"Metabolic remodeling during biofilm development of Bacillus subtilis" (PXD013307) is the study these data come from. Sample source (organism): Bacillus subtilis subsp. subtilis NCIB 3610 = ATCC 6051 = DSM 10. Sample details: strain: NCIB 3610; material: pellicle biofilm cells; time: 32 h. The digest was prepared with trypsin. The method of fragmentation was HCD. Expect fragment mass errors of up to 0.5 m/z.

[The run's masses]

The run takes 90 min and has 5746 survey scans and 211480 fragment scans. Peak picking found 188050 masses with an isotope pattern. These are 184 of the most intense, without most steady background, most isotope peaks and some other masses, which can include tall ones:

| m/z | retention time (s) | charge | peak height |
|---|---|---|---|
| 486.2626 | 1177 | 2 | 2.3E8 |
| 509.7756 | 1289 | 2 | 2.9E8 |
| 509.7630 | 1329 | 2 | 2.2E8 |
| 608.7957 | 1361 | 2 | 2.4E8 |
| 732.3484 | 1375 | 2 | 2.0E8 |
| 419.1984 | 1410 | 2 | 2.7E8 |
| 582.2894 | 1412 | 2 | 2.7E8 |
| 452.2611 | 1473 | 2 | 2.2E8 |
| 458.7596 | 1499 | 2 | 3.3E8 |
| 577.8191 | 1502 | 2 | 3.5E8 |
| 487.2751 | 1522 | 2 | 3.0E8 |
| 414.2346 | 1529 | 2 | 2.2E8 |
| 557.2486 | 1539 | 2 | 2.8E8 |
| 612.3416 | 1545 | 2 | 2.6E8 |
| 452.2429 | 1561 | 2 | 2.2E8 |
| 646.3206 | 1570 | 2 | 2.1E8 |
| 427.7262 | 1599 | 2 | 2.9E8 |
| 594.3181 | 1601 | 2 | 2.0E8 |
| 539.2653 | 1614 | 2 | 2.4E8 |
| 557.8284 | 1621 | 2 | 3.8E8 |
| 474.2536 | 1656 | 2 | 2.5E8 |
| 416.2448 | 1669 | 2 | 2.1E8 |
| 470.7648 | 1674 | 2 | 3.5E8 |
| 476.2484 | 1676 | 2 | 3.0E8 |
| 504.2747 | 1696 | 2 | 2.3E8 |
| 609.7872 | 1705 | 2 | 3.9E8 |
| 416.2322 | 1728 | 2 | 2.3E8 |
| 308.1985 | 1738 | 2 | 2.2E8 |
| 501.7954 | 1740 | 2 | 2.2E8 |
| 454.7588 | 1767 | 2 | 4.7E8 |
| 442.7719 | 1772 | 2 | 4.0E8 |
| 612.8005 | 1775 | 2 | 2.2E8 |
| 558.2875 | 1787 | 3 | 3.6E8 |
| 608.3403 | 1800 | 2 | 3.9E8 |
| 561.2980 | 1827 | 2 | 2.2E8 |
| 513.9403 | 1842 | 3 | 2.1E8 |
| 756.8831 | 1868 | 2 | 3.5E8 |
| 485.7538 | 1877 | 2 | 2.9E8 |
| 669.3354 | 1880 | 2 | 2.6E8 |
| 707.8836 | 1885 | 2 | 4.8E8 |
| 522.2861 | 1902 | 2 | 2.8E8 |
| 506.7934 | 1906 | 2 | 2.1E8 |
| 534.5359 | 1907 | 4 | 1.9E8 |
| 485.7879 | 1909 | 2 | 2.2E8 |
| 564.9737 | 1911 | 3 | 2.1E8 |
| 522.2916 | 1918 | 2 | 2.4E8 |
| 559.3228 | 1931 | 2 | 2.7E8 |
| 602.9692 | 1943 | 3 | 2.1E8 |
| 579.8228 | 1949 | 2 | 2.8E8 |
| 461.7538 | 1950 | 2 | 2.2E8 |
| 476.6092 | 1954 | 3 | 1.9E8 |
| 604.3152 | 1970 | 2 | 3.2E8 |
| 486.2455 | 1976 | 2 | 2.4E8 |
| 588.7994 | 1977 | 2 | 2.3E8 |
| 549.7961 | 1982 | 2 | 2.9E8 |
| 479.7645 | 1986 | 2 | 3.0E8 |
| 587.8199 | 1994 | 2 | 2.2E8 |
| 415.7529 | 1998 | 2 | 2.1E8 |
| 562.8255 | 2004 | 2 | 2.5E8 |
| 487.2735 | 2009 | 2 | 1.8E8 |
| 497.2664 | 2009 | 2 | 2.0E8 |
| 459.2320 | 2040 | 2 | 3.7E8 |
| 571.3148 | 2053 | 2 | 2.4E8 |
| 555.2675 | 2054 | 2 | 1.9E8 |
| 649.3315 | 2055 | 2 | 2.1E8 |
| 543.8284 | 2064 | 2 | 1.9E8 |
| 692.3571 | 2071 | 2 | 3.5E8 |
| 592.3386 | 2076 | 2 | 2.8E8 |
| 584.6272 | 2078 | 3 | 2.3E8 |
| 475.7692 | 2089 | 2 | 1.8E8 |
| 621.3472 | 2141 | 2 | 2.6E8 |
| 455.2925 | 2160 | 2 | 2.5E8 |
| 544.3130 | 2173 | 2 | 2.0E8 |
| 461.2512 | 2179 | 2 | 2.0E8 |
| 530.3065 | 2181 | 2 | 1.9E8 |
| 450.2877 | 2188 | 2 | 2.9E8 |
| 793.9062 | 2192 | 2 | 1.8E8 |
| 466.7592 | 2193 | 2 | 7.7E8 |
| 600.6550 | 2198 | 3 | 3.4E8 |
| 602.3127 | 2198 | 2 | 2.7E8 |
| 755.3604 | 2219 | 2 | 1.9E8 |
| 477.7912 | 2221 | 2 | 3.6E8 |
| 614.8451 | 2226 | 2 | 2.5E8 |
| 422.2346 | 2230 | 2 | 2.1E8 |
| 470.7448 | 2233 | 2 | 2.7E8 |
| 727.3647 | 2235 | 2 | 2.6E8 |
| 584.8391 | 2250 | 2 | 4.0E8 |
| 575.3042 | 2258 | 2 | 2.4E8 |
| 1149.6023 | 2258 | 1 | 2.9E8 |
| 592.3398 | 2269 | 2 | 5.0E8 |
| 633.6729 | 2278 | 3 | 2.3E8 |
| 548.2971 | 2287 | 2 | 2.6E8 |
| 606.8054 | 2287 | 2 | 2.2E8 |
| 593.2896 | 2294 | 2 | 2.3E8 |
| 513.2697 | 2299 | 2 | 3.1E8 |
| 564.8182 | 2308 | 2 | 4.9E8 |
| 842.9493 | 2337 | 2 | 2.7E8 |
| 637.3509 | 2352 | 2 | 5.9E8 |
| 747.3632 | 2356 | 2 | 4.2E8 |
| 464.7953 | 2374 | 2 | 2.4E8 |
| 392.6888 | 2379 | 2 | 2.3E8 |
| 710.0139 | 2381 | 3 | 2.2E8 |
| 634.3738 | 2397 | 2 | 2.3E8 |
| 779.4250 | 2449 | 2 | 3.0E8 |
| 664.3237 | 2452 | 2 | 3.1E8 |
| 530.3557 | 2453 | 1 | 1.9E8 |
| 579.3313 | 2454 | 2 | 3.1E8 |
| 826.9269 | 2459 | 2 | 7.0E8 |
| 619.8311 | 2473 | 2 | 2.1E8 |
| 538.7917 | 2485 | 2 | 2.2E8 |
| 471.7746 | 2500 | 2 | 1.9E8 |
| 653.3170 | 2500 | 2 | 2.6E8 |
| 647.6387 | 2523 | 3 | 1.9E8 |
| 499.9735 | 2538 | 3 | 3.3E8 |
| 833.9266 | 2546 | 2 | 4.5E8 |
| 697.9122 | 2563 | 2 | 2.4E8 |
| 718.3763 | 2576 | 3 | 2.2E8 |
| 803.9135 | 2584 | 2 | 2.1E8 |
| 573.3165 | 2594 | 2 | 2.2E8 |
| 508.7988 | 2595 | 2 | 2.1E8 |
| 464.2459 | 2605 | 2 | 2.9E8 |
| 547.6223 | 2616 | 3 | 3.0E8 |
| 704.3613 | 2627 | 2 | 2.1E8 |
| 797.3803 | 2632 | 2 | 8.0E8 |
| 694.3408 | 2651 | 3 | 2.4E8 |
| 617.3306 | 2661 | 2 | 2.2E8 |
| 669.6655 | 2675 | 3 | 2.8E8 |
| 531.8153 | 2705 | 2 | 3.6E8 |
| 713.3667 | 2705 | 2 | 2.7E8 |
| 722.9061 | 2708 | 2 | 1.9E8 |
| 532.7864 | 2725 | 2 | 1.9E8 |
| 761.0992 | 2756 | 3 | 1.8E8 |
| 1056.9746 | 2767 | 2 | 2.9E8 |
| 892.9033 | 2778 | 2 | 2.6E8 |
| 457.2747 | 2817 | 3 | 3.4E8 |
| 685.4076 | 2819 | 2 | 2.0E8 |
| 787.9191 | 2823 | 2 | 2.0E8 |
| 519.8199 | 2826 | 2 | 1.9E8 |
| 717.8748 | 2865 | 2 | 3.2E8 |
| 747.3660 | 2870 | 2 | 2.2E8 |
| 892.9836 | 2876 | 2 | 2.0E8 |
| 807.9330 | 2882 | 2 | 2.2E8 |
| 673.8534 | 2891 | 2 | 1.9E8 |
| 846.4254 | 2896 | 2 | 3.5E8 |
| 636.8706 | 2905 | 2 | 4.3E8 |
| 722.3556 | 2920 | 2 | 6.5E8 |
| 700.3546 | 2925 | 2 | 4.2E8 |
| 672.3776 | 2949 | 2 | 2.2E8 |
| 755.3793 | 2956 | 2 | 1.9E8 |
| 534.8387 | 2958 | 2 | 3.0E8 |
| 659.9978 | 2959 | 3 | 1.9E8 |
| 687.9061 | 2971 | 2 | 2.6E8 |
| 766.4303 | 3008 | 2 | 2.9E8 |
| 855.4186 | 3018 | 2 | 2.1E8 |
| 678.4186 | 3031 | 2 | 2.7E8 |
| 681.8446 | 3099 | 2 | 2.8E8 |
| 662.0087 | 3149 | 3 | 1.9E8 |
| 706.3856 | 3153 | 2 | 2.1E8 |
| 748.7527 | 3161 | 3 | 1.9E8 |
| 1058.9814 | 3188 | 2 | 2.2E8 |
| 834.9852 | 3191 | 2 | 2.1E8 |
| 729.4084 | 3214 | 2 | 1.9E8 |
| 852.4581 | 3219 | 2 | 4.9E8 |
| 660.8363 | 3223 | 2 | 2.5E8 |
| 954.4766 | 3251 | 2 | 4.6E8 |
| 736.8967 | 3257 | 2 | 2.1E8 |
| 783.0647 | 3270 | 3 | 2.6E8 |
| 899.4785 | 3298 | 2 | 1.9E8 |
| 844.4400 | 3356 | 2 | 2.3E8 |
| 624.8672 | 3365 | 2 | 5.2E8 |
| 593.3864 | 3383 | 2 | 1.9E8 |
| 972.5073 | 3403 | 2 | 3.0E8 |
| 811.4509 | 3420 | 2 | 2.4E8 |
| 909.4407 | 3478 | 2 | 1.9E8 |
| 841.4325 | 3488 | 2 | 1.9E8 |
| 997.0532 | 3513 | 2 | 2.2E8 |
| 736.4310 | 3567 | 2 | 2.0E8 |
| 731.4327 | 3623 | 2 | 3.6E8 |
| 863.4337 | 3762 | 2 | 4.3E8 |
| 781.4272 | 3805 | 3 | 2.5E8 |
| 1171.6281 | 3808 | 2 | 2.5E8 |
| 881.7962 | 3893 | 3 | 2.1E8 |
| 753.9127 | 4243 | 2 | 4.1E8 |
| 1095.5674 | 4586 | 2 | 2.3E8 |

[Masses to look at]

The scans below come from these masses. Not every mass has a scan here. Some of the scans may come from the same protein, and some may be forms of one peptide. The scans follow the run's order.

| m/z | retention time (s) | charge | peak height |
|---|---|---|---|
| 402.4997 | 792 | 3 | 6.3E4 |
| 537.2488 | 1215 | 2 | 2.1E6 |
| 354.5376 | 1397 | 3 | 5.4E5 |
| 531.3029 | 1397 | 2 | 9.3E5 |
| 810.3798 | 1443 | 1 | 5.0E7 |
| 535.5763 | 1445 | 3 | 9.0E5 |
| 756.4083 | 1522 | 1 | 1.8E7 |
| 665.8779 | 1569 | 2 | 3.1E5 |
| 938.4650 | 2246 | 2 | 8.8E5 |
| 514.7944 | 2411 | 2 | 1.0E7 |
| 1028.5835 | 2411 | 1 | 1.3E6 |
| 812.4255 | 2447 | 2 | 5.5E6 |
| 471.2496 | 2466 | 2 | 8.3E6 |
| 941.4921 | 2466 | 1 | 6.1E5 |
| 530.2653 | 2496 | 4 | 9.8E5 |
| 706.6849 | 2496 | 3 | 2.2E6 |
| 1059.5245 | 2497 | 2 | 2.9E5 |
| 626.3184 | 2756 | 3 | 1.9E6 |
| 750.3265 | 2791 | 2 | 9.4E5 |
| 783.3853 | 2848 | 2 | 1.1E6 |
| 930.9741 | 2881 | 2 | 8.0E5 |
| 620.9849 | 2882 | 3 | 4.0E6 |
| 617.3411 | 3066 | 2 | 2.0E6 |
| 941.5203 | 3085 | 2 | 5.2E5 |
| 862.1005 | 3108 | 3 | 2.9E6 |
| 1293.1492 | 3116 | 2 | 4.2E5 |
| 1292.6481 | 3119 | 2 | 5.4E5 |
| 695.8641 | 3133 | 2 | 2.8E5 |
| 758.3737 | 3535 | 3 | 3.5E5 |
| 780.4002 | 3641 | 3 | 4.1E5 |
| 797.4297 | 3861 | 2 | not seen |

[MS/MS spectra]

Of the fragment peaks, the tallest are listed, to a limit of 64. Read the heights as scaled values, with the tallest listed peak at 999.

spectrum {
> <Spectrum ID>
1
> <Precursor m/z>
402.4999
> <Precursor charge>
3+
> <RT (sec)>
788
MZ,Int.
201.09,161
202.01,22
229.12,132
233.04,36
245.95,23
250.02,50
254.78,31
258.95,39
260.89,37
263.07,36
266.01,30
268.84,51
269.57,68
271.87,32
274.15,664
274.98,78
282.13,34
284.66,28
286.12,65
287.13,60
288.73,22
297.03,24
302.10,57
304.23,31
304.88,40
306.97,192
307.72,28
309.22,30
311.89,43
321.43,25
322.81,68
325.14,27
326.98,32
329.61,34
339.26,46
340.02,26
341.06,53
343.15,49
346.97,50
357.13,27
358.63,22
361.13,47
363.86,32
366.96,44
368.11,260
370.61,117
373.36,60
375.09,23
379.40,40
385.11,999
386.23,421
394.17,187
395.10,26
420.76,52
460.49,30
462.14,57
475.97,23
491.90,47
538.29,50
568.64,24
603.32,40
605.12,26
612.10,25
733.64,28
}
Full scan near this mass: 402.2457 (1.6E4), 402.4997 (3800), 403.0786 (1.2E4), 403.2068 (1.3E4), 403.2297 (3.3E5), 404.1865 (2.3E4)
Fragment matches: -
Interpretation: unknown

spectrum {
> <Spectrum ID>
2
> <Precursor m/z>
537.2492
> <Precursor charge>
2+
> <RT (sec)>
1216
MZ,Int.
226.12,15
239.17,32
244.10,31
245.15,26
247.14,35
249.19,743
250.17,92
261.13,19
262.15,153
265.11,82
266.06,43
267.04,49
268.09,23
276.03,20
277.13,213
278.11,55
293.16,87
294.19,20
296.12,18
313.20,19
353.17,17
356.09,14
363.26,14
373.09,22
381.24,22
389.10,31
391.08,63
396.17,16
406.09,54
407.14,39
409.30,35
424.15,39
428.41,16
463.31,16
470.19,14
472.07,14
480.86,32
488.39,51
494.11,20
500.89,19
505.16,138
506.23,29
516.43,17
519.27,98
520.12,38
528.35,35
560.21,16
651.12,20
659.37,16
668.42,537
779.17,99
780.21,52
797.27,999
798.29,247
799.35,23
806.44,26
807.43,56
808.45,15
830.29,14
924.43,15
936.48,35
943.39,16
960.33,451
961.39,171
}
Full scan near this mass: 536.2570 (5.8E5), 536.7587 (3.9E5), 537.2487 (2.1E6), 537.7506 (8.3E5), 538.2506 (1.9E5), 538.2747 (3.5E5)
Fragment matches:
- y(2)+ +SR, 262.15
- y(3)+ +E, 391.08
- y(4)+ +N, 505.16
- y(5)+ +Y, 668.42
- y(6)+ +E, 797.27
- y(7)+ +Y, 960.33
- b(2)+ +IY, 277.13
- b(3)+ +E, 406.09
- y(3)-H2O+, 373.09
- y(5)-NH3+, 651.12
- y(6)-H2O+, 779.17
- a(2)+, 249.19
- parent-H2O++, 528.35
- y(4)+ iso1, 506.23
- y(6)+ iso1, 798.29
- y(7)+ iso1, 961.39
Interpretation: IYEYNESR (confident)
Source protein: Uncharacterized protein YmzC (ymzC, O31797)

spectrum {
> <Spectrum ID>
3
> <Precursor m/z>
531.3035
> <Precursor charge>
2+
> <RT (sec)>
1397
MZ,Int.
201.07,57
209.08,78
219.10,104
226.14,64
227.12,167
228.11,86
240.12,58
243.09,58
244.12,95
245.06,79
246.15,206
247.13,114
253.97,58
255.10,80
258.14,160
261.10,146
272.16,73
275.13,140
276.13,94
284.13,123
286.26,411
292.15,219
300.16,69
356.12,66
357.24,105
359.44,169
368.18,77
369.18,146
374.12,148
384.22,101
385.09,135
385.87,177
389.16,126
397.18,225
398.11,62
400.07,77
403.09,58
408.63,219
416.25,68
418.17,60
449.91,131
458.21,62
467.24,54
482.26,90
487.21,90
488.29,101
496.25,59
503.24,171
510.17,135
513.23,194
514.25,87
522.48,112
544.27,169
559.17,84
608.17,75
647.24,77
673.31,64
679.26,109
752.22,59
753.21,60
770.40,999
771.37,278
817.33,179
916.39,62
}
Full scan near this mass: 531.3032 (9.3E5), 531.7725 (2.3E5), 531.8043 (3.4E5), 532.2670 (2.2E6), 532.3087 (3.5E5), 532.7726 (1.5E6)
Fragment matches:
- y(2)+ +NK, 261.10
- y(3)+ +I, 374.12
- y(4)+ +L, 487.21
- y(5)+ +G, 544.27
- y(6)+ +E, 673.31
- y(7)+ +P, 770.40
- y(7)++, 385.87
- y(8)++ +K, 449.91
- b(2)+ +YK, 292.15
- b(3)+ +P, 389.16
- y(2)-H2O+, 243.09
- y(3)-H2O+, 356.12
- b(2)-NH3+, 275.13
- y(2)-NH3+ or y(4)++, 244.12
- parent-H2O++, 522.48
- y(7)+ iso1, 771.37
Interpretation: YKPEGLINK (confident)
Source protein: Probable chaperone CsaA (csaA, P37584)

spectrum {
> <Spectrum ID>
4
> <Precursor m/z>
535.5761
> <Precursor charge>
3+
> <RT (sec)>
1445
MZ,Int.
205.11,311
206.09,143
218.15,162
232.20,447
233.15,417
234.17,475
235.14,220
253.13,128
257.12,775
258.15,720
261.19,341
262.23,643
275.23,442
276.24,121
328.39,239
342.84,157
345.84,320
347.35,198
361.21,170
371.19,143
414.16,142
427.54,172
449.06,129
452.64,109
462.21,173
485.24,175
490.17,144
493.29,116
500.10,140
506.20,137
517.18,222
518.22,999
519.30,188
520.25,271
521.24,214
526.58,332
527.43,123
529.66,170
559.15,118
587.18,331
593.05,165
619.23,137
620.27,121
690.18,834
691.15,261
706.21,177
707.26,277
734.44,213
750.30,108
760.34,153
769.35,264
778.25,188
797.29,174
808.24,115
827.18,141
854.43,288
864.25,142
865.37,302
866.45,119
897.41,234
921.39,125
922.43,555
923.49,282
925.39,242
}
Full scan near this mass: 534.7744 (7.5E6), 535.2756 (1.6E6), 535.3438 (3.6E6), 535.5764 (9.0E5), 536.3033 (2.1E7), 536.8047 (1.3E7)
Fragment matches:
- y(2)+ +GR, 232.20
- y(3)+ +D, 347.35
- y(4)+ +D, 462.21
- y(5)+ +M, 593.05
- y(6)+ +P, 690.18
- y(6)++, 345.84
- y(7)+ +H, 827.18
- y(7)++, 414.16
- y(13)++, 734.44
- b(7)+, 778.25
- parent-H2O+++, 529.66
- y(6)+ iso1, 691.15
Interpretation: HPDDVTLHPMDDGR (confident)
Source protein: Uncharacterized protein YqjN (yqjN, P54551)

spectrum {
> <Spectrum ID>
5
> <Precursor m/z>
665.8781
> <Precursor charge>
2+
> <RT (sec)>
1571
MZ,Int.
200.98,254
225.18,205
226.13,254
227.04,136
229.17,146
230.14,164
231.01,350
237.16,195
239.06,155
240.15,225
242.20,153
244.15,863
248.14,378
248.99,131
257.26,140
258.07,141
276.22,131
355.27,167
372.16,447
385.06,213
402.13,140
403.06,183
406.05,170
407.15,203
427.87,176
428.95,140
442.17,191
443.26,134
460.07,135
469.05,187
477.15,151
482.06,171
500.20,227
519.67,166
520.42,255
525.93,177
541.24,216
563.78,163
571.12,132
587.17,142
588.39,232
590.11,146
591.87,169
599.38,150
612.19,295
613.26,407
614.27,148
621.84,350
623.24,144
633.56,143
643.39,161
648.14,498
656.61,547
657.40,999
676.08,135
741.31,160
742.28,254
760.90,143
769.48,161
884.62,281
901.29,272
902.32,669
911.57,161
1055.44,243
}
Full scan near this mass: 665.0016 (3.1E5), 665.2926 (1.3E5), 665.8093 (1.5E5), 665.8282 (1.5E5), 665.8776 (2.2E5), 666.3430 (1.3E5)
Fragment matches:
- y(2)+ +PK, 244.15
- y(3)+ +K, 372.16
- y(4)+ +Q, 500.20
- y(5)+ +I, 613.26
- y(7)++ +QI, 427.87
- y(8)+ +G, 911.57
- y(10)+ +GS, 1055.44
- b(5)+, 477.15
- b(2)-H2O+, 258.07
- b(4)-H2O+, 402.13
- b(4)-NH3+, 403.06
- b(5)-NH3+, 460.07
- b(6)-H2O+, 587.17
- a(2)+, 248.14
- parent-H2O++, 656.61
- y(5)+ iso1, 614.27
Interpretation: QFGSGQIIQKPK (confident)
Source protein: Sporulation killing factor system integral membrane protein (skfF, A0A6M4JCF6)

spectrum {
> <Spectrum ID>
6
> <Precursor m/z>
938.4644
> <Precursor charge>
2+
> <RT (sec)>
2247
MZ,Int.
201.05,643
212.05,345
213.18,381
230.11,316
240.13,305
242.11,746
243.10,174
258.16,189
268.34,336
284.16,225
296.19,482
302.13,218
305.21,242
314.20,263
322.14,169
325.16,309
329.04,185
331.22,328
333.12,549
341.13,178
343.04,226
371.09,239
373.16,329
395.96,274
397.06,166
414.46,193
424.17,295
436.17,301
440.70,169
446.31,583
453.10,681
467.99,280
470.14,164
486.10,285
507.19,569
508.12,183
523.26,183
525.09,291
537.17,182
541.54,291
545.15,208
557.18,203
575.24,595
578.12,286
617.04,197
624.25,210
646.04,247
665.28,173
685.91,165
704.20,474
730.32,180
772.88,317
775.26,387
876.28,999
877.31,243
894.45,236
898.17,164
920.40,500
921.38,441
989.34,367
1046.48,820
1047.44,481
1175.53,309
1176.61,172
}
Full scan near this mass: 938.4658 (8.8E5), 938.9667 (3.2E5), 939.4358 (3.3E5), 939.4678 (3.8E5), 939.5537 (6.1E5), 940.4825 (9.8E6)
Fragment matches:
- y(3)+ +GEK, 333.12
- y(4)+ +L, 446.31
- y(5)+ +E, 575.24
- y(6)+ +E, 704.20
- y(7)+ +A, 775.26
- y(8)+ +T, 876.28
- y(9)+ +L, 989.34
- y(10)+ +G, 1046.48
- y(11)+ +E, 1175.53
- b(2)+ +EA, 201.05
- b(3)+ +L, 314.20
- y(2)-H2O+, 258.16
- y(5)-H2O+, 557.18
- b(3)-H2O+, 296.19
- b(4)-H2O+, 424.17
- y(8)+ iso1, 877.31
- y(10)+ iso1, 1047.44
- y(11)+ iso1, 1176.61
Interpretation: EALQTASEGLTAEELGEK (confident)
Source protein: Transcriptional regulatory protein CitT (citT, O34534)

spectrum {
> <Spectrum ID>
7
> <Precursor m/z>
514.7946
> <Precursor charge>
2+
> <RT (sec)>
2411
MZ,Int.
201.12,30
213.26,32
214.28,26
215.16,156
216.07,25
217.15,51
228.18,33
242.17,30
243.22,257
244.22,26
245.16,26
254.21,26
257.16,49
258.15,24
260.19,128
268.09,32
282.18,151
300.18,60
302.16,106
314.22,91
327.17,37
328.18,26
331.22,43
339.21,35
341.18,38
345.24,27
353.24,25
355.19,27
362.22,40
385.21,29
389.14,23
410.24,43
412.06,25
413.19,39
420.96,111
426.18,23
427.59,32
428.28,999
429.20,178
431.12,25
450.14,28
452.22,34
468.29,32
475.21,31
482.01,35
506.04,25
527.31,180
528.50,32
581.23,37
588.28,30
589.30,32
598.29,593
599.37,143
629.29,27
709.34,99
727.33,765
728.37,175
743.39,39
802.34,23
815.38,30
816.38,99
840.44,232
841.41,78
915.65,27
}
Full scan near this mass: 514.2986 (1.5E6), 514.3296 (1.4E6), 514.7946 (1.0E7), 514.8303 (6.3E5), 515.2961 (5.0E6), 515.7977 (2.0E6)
Fragment matches:
- y(2)+ +LK, 260.19
- y(3)+ +A, 331.22
- y(4)+ +P, 428.28
- y(5)+ +V, 527.31
- y(6)+ +A, 598.29
- y(7)+ +E, 727.33
- y(8)+ +I, 840.44
- y(8)++, 420.96
- b(3)+ +GMI, 302.16
- b(4)+ +E, 431.12
- y(2)-H2O+, 242.17
- y(2)-NH3+, 243.22
- y(3)-NH3+, 314.22
- y(4)-H2O+, 410.24
- y(7)-H2O+, 709.34
- b(4)-H2O+, 413.19
- y(4)+ iso1, 429.20
- y(5)+ iso1, 528.50
- y(6)+ iso1, 599.37
- y(7)+ iso1, 728.37
- y(8)+ iso1, 841.41
Interpretation: GMIEAVPALK (confident)
Source protein: Uncharacterized protein YqjN (yqjN, P54551)

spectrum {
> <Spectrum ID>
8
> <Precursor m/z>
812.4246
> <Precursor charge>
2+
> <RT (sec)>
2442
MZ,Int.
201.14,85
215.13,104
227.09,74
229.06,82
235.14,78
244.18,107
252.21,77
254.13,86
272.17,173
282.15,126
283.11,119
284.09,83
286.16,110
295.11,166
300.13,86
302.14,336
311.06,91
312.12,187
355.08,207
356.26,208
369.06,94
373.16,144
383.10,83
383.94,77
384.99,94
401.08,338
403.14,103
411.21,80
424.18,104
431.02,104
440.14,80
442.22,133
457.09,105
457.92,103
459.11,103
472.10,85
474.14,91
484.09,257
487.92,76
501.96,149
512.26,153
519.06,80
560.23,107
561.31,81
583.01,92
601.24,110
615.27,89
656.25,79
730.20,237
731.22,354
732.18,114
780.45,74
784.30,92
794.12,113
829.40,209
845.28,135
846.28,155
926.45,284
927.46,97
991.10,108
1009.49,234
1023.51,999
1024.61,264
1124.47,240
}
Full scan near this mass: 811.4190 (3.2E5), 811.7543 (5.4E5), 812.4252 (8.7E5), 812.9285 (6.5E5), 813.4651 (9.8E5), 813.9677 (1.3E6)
Fragment matches:
- y(7)+, 829.40
- y(8)+ +P, 926.45
- y(9)+ +P, 1023.51
- y(9)++, 512.26
- y(10)+ +T, 1124.47
- b(2)+ +VD, 215.13
- b(3)+ +G, 272.17
- b(4)+ +E, 401.08
- b(6)+ +VT, 601.24
- y(5)-H2O+, 615.27
- b(3)-H2O+, 254.13
- b(4)-H2O+, 383.10
- a(4)+, 373.16
- a(5)+, 472.10
- y(8)+ iso1, 927.46
- y(9)+ iso1, 1024.61
Interpretation: VDGEVTPPPVNLMQK (confident)
Source protein: Uncharacterized protein YqjN (yqjN, P54551)

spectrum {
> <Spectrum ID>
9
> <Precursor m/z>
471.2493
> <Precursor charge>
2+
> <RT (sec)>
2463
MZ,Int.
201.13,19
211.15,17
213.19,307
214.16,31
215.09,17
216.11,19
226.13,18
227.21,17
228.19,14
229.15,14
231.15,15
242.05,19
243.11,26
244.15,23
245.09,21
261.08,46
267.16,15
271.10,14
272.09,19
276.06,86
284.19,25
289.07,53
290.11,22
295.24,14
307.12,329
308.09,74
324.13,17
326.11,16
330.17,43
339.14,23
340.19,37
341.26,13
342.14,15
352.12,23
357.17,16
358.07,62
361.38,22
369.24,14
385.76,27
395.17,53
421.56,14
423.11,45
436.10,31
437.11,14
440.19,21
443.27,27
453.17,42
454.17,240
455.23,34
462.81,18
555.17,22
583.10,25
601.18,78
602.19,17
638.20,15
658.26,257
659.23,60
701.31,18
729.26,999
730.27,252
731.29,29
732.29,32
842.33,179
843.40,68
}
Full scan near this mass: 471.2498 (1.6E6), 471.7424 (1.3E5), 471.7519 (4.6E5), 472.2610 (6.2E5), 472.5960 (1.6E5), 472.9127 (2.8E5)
Fragment matches:
- y(2)+ +C(+57.02)K, 307.12
- y(3)+ +F, 454.17
- y(4)+ +F, 601.18
- y(5)+ +G, 658.26
- y(6)+ +A, 729.26
- y(7)+ +L, 842.33
- b(2)+ +VL, 213.19
- b(3)+ +A, 284.19
- y(2)-H2O+, 289.07
- y(3)-H2O+, 436.10
- y(3)+ iso1, 455.23
- y(4)+ iso1, 602.19
- y(5)+ iso1, 659.23
- y(6)+ iso1, 730.27
- y(7)+ iso1, 843.40
Interpretation: VLAGFFC(+57.02)K (confident)
Source protein: Uncharacterized protein YqjN (yqjN, P54551)

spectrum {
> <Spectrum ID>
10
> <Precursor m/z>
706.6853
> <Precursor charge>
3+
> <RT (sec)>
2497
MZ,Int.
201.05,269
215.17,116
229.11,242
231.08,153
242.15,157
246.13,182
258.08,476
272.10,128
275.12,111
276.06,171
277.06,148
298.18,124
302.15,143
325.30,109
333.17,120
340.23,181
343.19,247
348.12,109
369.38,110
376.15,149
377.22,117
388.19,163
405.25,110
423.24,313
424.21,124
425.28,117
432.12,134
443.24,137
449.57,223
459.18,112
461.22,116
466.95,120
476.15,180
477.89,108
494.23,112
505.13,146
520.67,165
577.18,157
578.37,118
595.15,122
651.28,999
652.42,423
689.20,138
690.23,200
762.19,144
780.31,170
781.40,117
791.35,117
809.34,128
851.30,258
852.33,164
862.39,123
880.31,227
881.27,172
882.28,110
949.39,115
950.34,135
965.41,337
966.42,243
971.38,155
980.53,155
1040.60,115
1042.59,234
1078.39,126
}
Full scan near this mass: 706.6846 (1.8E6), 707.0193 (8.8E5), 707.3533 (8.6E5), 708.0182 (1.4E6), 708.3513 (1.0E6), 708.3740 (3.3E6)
Fragment matches:
- y(2)+ +EK, 276.06
- y(3)+ +F, 423.24
- y(5)+ +PM, 651.28
- y(6)+ +E, 780.31
- y(7)+ +A, 851.30
- y(8)+ +N, 965.41
- y(9)+ +L, 1078.39
- b(4)+, 494.23
- b(5)+ +T, 595.15
- b(5)++, 298.18
- b(7)+ +LT, 809.34
- b(8)+ +A, 880.31
- b(9)+ +C(+57.02), 1040.60
- b(9)++, 520.67
- y(2)-H2O+, 258.08
- b(4)-H2O+, 476.15
- b(7)-H2O+, 791.35
- b(8)-H2O+, 862.39
- b(7)++ or y(3)-H2O+, 405.25
- b(10)++ or b(5)-H2O+, 577.18
- y(3)+ iso1, 424.21
- y(5)+ iso1, 652.42
- y(7)+ iso1, 852.33
- y(8)+ iso1, 966.42
Interpretation: KHDITLTAC(+57.02)LNAEPMFEK (confident)
Source protein: Uncharacterized protein YqjN (yqjN, P54551)

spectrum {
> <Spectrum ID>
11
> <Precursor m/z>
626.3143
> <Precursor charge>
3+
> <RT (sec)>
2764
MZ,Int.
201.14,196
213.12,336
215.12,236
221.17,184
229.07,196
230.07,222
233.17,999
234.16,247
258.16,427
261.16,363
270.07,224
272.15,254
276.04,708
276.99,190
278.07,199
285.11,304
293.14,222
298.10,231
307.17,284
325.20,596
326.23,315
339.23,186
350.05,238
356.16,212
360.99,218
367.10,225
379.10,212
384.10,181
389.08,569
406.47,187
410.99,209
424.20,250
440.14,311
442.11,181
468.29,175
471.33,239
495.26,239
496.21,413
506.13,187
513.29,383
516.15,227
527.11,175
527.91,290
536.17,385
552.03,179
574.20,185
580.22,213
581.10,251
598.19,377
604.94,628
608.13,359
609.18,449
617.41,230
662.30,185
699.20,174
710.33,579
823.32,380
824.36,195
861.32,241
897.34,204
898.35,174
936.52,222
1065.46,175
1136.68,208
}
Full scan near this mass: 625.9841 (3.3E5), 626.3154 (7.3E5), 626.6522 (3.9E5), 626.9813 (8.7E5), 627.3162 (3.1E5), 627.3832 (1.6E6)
Fragment matches:
- y(2)+ +EK, 276.04
- y(3)+ +L, 389.08
- y(4)+ +F, 536.17
- y(6)+ +SS, 710.33
- y(7)+ +L, 823.32
- y(8)+ +L, 936.52
- y(9)+ +E, 1065.46
- y(11)++ +PA, 617.41
- b(2)+ +HM(+15.99), 285.11
- b(4)+ +AC(+57.02), 516.15
- b(8)++, 471.33
- b(9)++ +L, 527.91
- b(12)-H2O++, 662.30
- b(3)+ or y(6)++, 356.16
- y(7)+ iso1, 824.36
Interpretation: HM(+15.99)AC(+57.02)KPAELLSSFLEK (confident)
Source protein: Uncharacterized protein YqjN (yqjN, P54551)

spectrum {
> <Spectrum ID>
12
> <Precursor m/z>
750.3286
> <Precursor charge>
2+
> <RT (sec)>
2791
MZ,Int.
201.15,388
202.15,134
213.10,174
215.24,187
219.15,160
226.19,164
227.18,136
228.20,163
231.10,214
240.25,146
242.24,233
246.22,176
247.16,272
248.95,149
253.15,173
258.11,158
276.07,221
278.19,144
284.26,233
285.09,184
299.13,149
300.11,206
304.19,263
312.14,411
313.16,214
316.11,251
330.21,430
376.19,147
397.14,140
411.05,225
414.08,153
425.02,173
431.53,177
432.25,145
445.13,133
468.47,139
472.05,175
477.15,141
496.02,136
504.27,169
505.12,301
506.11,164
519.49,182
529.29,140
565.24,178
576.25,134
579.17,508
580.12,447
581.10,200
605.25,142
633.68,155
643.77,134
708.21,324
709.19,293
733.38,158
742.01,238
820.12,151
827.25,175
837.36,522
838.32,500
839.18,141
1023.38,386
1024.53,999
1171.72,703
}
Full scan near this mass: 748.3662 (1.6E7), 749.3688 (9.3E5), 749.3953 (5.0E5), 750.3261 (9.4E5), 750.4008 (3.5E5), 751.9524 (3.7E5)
Fragment matches:
- y(2)+ +ER, 304.19
- y(3)+ +Q, 432.25
- y(4)+ +F, 579.17
- y(5)+ +E, 708.21
- y(6)+ +E, 837.36
- y(7)+ +W, 1023.38
- b(2)+ +EA, 201.15
- b(3)+ +E, 330.21
- b(4)+ +F, 477.15
- b(3)-H2O+, 312.14
Interpretation: EAEFWEEFQER (confident)
Source protein: Sporulation killing factor system integral membrane protein (skfF, A0A6M4JCF6)

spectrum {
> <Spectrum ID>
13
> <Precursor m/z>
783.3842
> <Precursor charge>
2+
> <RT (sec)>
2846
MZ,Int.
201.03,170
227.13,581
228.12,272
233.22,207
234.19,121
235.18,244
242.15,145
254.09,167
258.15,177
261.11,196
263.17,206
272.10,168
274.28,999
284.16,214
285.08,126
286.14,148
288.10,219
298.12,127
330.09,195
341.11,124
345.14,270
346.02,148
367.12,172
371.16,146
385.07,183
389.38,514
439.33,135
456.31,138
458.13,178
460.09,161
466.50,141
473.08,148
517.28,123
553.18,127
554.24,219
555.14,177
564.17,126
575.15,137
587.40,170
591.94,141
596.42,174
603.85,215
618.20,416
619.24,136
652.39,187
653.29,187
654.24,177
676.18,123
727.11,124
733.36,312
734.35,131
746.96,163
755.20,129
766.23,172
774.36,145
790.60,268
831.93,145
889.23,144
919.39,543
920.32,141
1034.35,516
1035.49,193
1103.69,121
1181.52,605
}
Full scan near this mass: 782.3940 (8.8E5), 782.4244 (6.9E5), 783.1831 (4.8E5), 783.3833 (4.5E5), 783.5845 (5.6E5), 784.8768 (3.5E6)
Fragment matches:
- y(2)+ +VR, 274.28
- y(3)+ +D, 389.38
- y(4)+ +Q, 517.28
- y(5)+ +T, 618.20
- y(6)+ +D, 733.36
- y(7)+ +W, 919.39
- y(8)+ +D, 1034.35
- y(9)+ +F, 1181.52
- b(2)+ +IL, 227.13
- b(3)+ +G, 284.16
- b(4)+ +T, 385.07
- y(3)-H2O+, 371.16
- b(4)-H2O+ or y(6)++, 367.12
- parent-H2O++, 774.36
- y(5)+ iso1, 619.24
- y(6)+ iso1, 734.35
- y(7)+ iso1, 920.32
- y(8)+ iso1, 1035.49
Interpretation: ILGTFDWDTQDVR (confident)
Source protein: ECF RNA polymerase sigma factor SigX (sigX, P35165)

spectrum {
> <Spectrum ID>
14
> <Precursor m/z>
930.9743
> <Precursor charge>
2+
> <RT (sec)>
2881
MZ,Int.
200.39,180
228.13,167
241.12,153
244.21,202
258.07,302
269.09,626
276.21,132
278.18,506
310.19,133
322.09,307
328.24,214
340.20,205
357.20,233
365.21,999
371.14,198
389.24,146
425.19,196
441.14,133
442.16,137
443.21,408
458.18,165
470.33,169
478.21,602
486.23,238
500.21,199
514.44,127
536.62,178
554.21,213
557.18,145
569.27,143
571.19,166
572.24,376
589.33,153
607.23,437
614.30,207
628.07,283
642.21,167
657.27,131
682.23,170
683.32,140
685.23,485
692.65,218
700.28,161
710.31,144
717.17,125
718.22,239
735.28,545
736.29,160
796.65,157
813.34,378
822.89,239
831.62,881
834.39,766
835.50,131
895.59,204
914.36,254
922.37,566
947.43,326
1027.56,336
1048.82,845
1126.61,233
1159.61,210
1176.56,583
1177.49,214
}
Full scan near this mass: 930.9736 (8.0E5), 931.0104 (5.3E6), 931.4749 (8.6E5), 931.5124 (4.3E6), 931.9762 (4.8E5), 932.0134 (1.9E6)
Relative to scan 11, this peptide measures about 15.99 Da lighter. Recurring here: that scan's y(2)+, y(3)+ and y(6)+. Moved by the same mass: that scan's b(2)+ to 269.09, b(4)+ to 500.21.
Fragment matches:
- y(2)+ +EK, 276.21
- y(3)+ +L, 389.24
- y(6)+ +SSF, 710.31
- b(2)+ +HM, 269.09
- b(3)+ +A, 340.20
- b(4)+ +C(+57.02), 500.21
- b(5)+ +K, 628.07
- y(3)-H2O+, 371.14
- b(3)-H2O+, 322.09
- a(2)+, 241.12
- parent-H2O++, 922.37
Interpretation: HMAC(+57.02)KPAELLSSFLEK (confident)
Source protein: Uncharacterized protein YqjN (yqjN, P54551)

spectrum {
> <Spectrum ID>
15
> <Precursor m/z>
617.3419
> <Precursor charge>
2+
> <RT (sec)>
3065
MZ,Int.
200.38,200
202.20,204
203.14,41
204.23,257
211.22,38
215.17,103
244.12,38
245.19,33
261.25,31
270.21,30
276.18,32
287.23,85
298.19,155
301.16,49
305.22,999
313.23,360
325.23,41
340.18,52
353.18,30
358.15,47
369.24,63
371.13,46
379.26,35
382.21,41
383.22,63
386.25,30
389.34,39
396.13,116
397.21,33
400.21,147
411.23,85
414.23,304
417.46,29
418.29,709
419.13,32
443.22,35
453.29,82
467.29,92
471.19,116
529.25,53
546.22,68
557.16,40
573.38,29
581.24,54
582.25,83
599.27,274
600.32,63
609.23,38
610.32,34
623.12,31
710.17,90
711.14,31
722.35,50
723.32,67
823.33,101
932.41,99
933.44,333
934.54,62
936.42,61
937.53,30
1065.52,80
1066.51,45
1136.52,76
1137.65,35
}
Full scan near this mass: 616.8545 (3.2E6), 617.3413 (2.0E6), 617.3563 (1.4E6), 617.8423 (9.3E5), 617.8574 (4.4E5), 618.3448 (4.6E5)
Compared with scan 14, the neutral mass is about 627.26 Da lighter. The peaks in common include that scan's y(2)+, y(3)+ and y(6)+.
Fragment matches:
- y(2)+ +EK, 276.18
- y(3)+ +L, 389.34
- y(5)+ +SF, 623.12
- y(6)+ +S, 710.17
- y(7)+ +L, 823.33
- y(8)+ +L, 936.42
- y(9)+ +E, 1065.52
- y(10)+ +A, 1136.52
- b(3)+ +PAE, 298.19
- b(4)+ +L, 411.23
- y(3)-H2O+, 371.13
- a(3)+, 270.21
- a(4)+, 383.22
- y(6)+ iso1, 711.14
- y(8)+ iso1, 937.53
- y(9)+ iso1, 1066.51
- y(10)+ iso1, 1137.65
Interpretation: PAELLSSFLEK (fairly confident)
Source protein: Uncharacterized protein YqjN (yqjN, P54551)

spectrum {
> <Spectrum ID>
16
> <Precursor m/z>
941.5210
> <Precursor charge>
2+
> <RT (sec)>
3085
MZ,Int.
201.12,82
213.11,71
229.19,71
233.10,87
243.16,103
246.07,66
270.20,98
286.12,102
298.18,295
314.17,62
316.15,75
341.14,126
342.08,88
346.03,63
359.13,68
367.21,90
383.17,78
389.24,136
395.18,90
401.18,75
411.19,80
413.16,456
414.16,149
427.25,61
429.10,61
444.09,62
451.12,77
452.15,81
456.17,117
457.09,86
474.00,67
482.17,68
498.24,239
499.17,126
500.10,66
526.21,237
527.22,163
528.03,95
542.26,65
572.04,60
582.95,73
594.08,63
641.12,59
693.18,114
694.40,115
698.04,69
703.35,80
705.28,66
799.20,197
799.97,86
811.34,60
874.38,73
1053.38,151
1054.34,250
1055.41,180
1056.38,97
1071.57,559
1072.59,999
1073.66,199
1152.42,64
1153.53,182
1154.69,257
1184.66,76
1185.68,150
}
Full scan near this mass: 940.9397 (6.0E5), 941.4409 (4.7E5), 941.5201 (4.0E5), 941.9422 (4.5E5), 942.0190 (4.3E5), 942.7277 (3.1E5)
Fragment matches:
- y(3)+ +TLR, 389.24
- y(6)+ +NSI, 703.35
- y(10)+, 1071.57
- y(11)+ +L, 1184.66
- y(15)++, 799.20
- b(3)+ +TAL, 286.12
- b(4)+ +P, 383.17
- b(8)+, 811.34
- y(2)-H2O+, 270.20
Interpretation: TALPAEDLPTGINSITLR (fairly confident)
Source protein: Transcriptional regulatory protein CitT (citT, O34534)

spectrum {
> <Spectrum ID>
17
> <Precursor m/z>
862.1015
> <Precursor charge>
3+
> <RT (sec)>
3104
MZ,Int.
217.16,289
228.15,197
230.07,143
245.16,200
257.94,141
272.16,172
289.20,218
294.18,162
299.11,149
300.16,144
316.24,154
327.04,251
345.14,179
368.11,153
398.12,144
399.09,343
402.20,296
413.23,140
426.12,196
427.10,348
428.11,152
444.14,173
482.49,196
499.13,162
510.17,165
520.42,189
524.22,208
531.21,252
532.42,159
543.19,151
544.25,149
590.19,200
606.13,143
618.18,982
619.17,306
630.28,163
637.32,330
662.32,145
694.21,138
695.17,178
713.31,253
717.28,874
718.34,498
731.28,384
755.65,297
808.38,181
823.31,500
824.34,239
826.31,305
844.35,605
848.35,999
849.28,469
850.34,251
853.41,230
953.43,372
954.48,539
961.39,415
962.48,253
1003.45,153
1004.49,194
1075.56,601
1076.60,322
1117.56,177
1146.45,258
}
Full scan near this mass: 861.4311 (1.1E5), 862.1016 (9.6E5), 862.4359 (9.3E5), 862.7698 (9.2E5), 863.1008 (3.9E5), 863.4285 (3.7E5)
Fragment matches:
- y(2)+ +NR, 289.20
- y(3)+ +I, 402.20
- y(4)+ +E, 531.21
- y(5)+ +S, 618.18
- y(6)+ +V, 717.28
- y(7)+ +M, 848.35
- y(8)+ +L, 961.39
- y(9)+ +N, 1075.56
- y(10)+ +A, 1146.45
- b(6)+, 637.32
- b(7)+ +G, 694.21
- b(8)+ +E, 823.31
- b(12)++, 606.13
- a(5)+, 510.17
- y(5)+ iso1, 619.17
- y(6)+ iso1, 718.34
- b(8)+ iso1, 824.34
- y(7)+ iso1, 849.28
- y(8)+ iso1, 962.48
- y(9)+ iso1, 1076.60
Interpretation: GIETHVGEPFSGLNANLMVSEINR (confident)
Source protein: Uncharacterized protein YqjN (yqjN, P54551)

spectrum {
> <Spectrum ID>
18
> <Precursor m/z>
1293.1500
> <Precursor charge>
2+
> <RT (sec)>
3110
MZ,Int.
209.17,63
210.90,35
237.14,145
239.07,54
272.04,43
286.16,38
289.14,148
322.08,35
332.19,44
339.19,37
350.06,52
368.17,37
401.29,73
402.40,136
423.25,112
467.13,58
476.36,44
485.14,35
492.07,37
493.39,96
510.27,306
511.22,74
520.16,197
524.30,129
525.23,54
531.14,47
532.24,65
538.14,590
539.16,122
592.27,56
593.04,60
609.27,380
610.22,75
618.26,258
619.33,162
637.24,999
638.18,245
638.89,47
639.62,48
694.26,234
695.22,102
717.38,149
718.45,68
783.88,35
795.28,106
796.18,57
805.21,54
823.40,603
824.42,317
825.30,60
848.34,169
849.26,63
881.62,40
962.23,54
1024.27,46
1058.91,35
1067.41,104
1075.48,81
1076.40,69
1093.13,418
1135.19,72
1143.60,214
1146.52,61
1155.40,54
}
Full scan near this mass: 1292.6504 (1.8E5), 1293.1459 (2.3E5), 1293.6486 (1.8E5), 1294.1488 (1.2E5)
Fragment matches:
- y(2)+ +NR, 289.14
- y(4)+ +EI, 531.14
- y(5)+ +S, 618.26
- y(6)+ +V, 717.38
- y(7)+ +M, 848.34
- y(9)+ +NL, 1075.48
- y(10)+ +A, 1146.52
- b(4)+, 401.29
- b(5)+ +H, 538.14
- b(6)+ +V, 637.24
- b(7)+ +G, 694.26
- b(8)+ +E, 823.40
- b(10)+ +PF, 1067.41
- b(5)-H2O+, 520.16
- a(5)+, 510.27
- a(6)+, 609.27
- a(8)+, 795.28
- b(5)+ iso1, 539.16
- b(6)+ iso1, 638.18
- b(7)+ iso1, 695.22
- y(6)+ iso1, 718.45
- b(8)+ iso1, 824.42
- y(7)+ iso1, 849.26
- y(9)+ iso1, 1076.40
Interpretation: GIETHVGEPFSGLNANLMVSEINR via the M+1 peak (fairly confident)
Source protein: Uncharacterized protein YqjN (yqjN, P54551)

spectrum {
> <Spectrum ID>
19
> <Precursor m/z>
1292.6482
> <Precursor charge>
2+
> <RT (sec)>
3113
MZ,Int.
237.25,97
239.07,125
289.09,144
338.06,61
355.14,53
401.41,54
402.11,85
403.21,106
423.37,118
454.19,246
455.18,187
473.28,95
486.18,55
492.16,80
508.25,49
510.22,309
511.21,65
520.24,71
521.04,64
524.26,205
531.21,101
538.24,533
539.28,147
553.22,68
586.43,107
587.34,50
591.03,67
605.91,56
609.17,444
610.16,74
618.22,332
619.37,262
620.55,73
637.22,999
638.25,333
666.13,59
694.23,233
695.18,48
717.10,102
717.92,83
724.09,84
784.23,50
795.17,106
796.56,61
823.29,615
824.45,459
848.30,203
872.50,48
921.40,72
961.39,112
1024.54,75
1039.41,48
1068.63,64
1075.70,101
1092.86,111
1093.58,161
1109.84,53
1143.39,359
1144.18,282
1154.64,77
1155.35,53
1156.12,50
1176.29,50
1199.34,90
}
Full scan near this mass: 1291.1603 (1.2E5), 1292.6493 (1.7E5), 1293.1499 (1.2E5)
The same neutral mass as scan 17, at another charge and at about the same time. Shared peaks include scan 17's b(7)+, b(8)+, y(2)+, y(3)+, y(4)+, y(5)+, y(7)+ and y(8)+.
Fragment matches:
- y(2)+ +NR, 289.09
- y(3)+ +I, 402.11
- y(4)+ +E, 531.21
- y(5)+ +S, 618.22
- y(7)+ +MV, 848.30
- y(8)+ +L, 961.39
- y(21)++, 1143.39
- b(5)+, 538.24
- b(6)+ +V, 637.22
- b(7)+ +G, 694.23
- b(8)+ +E, 823.29
- b(5)-H2O+, 520.24
- a(5)+, 510.22
- a(6)+, 609.17
- a(10)+, 1039.41
- b(5)+ iso1, 539.28
- b(6)+ iso1, 638.25
- b(7)+ iso1, 695.18
Interpretation: GIETHVGEPFSGLNANLMVSEINR (confident)
Source protein: Uncharacterized protein YqjN (yqjN, P54551)

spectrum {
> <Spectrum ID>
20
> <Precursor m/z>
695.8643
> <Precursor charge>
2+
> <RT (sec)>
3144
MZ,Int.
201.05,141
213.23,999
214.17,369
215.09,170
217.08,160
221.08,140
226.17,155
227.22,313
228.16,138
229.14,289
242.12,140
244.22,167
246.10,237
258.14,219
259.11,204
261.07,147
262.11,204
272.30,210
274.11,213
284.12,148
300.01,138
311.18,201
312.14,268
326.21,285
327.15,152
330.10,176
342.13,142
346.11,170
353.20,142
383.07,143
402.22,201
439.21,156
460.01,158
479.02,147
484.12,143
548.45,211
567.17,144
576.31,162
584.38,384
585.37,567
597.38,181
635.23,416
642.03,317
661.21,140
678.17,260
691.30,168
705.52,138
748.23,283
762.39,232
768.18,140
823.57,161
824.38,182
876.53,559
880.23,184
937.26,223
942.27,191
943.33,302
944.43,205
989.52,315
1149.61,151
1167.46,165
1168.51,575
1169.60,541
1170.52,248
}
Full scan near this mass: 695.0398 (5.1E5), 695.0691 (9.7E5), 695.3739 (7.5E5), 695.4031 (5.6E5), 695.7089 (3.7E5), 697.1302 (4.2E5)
Fragment matches:
- y(4)+, 548.45
- y(5)+ +S, 635.23
- y(6)+ +L, 748.23
- y(7)+ +Q, 876.53
- y(8)+ +I, 989.52
- y(9)+ +C(+57.02), 1149.61
- b(3)+ +AGL, 242.12
- b(4)+ +C(+57.02), 402.22
Interpretation: AGLC(+57.02)IQLSMLER (leaning)
Source protein: Uncharacterized protein YqjN (yqjN, P54551), if the peptide is right

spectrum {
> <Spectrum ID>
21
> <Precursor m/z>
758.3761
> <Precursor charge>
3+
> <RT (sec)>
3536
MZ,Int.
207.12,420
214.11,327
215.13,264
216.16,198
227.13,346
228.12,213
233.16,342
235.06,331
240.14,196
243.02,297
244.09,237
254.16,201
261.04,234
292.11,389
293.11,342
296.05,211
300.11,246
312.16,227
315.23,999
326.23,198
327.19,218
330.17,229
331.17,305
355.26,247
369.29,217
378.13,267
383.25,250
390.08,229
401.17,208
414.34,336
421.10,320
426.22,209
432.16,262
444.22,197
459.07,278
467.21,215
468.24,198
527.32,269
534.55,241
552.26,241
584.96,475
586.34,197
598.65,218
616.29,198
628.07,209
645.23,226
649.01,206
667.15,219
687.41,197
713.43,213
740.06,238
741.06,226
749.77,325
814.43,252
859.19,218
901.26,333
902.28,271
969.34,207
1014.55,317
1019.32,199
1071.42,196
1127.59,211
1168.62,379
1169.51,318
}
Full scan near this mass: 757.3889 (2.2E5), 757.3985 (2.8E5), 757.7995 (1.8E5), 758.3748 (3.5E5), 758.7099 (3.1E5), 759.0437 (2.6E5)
Fragment matches:
- y(4)+, 552.26
- y(6)+ +FD, 814.43
- y(7)+ +S, 901.26
- y(8)+ +L, 1014.55
- y(10)+ +PG, 1168.62
- y(10)++, 584.96
- b(2)+ +NV, 214.11
- b(3)+ +L, 327.19
- b(4)+ +S, 414.34
- b(5)-H2O+, 467.21
- y(10)+ iso1, 1169.51
Interpretation: NVLSALNDDYPGLSFDTIYR (confident)
Source protein: Zinc-specific metallo-regulatory protein (zur, P54479)

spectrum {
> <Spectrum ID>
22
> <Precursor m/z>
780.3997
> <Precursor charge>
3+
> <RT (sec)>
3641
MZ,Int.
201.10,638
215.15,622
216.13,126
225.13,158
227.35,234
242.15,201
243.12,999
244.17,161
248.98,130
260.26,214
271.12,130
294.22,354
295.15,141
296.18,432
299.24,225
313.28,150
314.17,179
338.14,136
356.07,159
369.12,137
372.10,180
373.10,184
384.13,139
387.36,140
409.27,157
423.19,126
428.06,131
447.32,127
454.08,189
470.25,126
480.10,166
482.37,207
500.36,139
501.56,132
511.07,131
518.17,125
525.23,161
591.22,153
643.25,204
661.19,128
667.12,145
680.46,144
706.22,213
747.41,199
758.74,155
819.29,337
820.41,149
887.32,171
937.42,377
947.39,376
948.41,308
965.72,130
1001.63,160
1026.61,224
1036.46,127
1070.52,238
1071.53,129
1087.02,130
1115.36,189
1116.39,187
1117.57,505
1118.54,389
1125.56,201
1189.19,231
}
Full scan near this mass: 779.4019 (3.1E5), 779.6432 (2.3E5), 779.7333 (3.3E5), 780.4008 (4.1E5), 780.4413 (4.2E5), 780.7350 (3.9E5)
Fragment matches:
- y(2)+ +FK, 294.22
- y(3)+ +E, 423.19
- y(4)+ +G, 480.10
- y(5)+ +Y, 643.25
- y(7)+ +ED, 887.32
- y(9)+ +DI, 1115.36
- y(18)++, 1070.52
- b(2)+ +TV, 201.10
- b(3)+ +L, 314.17
- b(9)+, 1026.61
- b(10)+ +V, 1125.56
- b(3)-H2O+, 296.18
- b(4)-H2O+, 409.27
Interpretation: TVLLLSHFDVVDIEDYGEFK (confident)
Source protein: Uncharacterized protein YqjN (yqjN, P54551)

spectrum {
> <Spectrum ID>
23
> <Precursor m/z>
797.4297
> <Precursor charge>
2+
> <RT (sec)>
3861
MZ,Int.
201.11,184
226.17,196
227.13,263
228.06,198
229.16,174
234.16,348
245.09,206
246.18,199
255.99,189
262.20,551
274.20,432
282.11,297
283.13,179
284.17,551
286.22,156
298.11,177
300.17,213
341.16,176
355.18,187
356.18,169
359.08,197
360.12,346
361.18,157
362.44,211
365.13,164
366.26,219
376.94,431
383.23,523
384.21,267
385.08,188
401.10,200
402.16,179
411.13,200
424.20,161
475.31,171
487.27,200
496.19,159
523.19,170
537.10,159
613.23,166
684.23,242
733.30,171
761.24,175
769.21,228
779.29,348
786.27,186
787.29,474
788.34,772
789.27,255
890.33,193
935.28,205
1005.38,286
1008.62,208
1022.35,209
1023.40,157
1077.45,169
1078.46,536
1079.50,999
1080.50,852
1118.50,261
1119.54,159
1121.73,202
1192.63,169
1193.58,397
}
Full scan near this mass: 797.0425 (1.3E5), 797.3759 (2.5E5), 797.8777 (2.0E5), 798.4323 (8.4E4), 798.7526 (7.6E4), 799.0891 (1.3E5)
Fragment matches:
- y(2)+ +SK, 234.16
- y(3)+ +Q, 362.44
- y(4)+ +L, 475.31
- y(8)+, 1008.62
- y(9)+ +I, 1121.73
- b(3)+ +MNN, 360.12
- parent-H2O++, 788.34
Interpretation: MNNIISFLWLQSK (fairly confident)
Source protein: Sporulation killing factor system integral membrane protein (skfF, A0A6M4JCF6)

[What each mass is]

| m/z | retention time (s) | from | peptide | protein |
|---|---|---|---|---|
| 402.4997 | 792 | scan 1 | unknown | - |
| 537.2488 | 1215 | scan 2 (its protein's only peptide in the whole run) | IYEYNESR | ymzC (rests on one peptide) |
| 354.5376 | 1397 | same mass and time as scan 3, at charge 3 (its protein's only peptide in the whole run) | YKPEGLINK | csaA (rests on one peptide) |
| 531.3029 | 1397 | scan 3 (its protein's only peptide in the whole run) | YKPEGLINK | csaA (rests on one peptide) |
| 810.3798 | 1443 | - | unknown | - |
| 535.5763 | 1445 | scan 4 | HPDDVTLHPMDDGR | yqjN |
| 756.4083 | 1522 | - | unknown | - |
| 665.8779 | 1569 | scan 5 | QFGSGQIIQKPK | skfF |
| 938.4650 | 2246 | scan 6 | EALQTASEGLTAEELGEK | citT |
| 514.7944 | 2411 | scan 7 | GMIEAVPALK | yqjN |
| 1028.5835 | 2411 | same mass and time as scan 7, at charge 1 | GMIEAVPALK | yqjN |
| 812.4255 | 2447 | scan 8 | VDGEVTPPPVNLMQK | yqjN |
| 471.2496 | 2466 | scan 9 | VLAGFFC(+57.02)K | yqjN |
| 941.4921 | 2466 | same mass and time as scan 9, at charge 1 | VLAGFFC(+57.02)K | yqjN |
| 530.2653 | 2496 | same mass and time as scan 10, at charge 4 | KHDITLTAC(+57.02)LNAEPMFEK | yqjN |
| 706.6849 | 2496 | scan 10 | KHDITLTAC(+57.02)LNAEPMFEK | yqjN |
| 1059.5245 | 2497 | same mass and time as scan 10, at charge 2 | KHDITLTAC(+57.02)LNAEPMFEK | yqjN |
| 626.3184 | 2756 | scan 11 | HM(+15.99)AC(+57.02)KPAELLSSFLEK | yqjN |
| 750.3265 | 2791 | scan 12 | EAEFWEEFQER | skfF |
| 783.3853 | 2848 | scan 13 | ILGTFDWDTQDVR | sigX |
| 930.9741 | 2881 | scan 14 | HMAC(+57.02)KPAELLSSFLEK | yqjN |
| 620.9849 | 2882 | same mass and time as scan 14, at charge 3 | HMAC(+57.02)KPAELLSSFLEK | yqjN |
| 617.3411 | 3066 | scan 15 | PAELLSSFLEK | yqjN |
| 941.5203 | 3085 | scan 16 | TALPAEDLPTGINSITLR | citT |
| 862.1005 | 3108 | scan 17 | GIETHVGEPFSGLNANLMVSEINR | yqjN |
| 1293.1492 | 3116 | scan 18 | GIETHVGEPFSGLNANLMVSEINR via the M+1 peak | yqjN |
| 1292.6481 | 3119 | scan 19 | GIETHVGEPFSGLNANLMVSEINR | yqjN |
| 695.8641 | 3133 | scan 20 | AGLC(+57.02)IQLSMLER (uncertain) | yqjN, if the peptide is right |
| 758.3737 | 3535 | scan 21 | NVLSALNDDYPGLSFDTIYR | zur |
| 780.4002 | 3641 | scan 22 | TVLLLSHFDVVDIEDYGEFK | yqjN |
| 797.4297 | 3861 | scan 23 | MNNIISFLWLQSK | skfF |

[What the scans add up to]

- Scans 4, 7, 8, 9, 10, 11, 14, 15, 17, 18, 19 and 22: 9 peptides of Uncharacterized protein YqjN (yqjN, P54551). These scans cover residues 48-61, 76-111, 174-183, 188-205, 222-253 and 265-279 of its 547 residues. Scan 20 may belong here too.
- Scans 5, 12 and 23: 3 peptides of Sporulation killing factor system integral membrane protein (skfF, A0A6M4JCF6). These scans cover residues 1-13 and 247-269 of its 471 residues.
- Scans 6 and 16: 2 peptides of Transcriptional regulatory protein CitT (citT, O34534). These scans cover residues 146-163 and 167-184 of its 226 residues.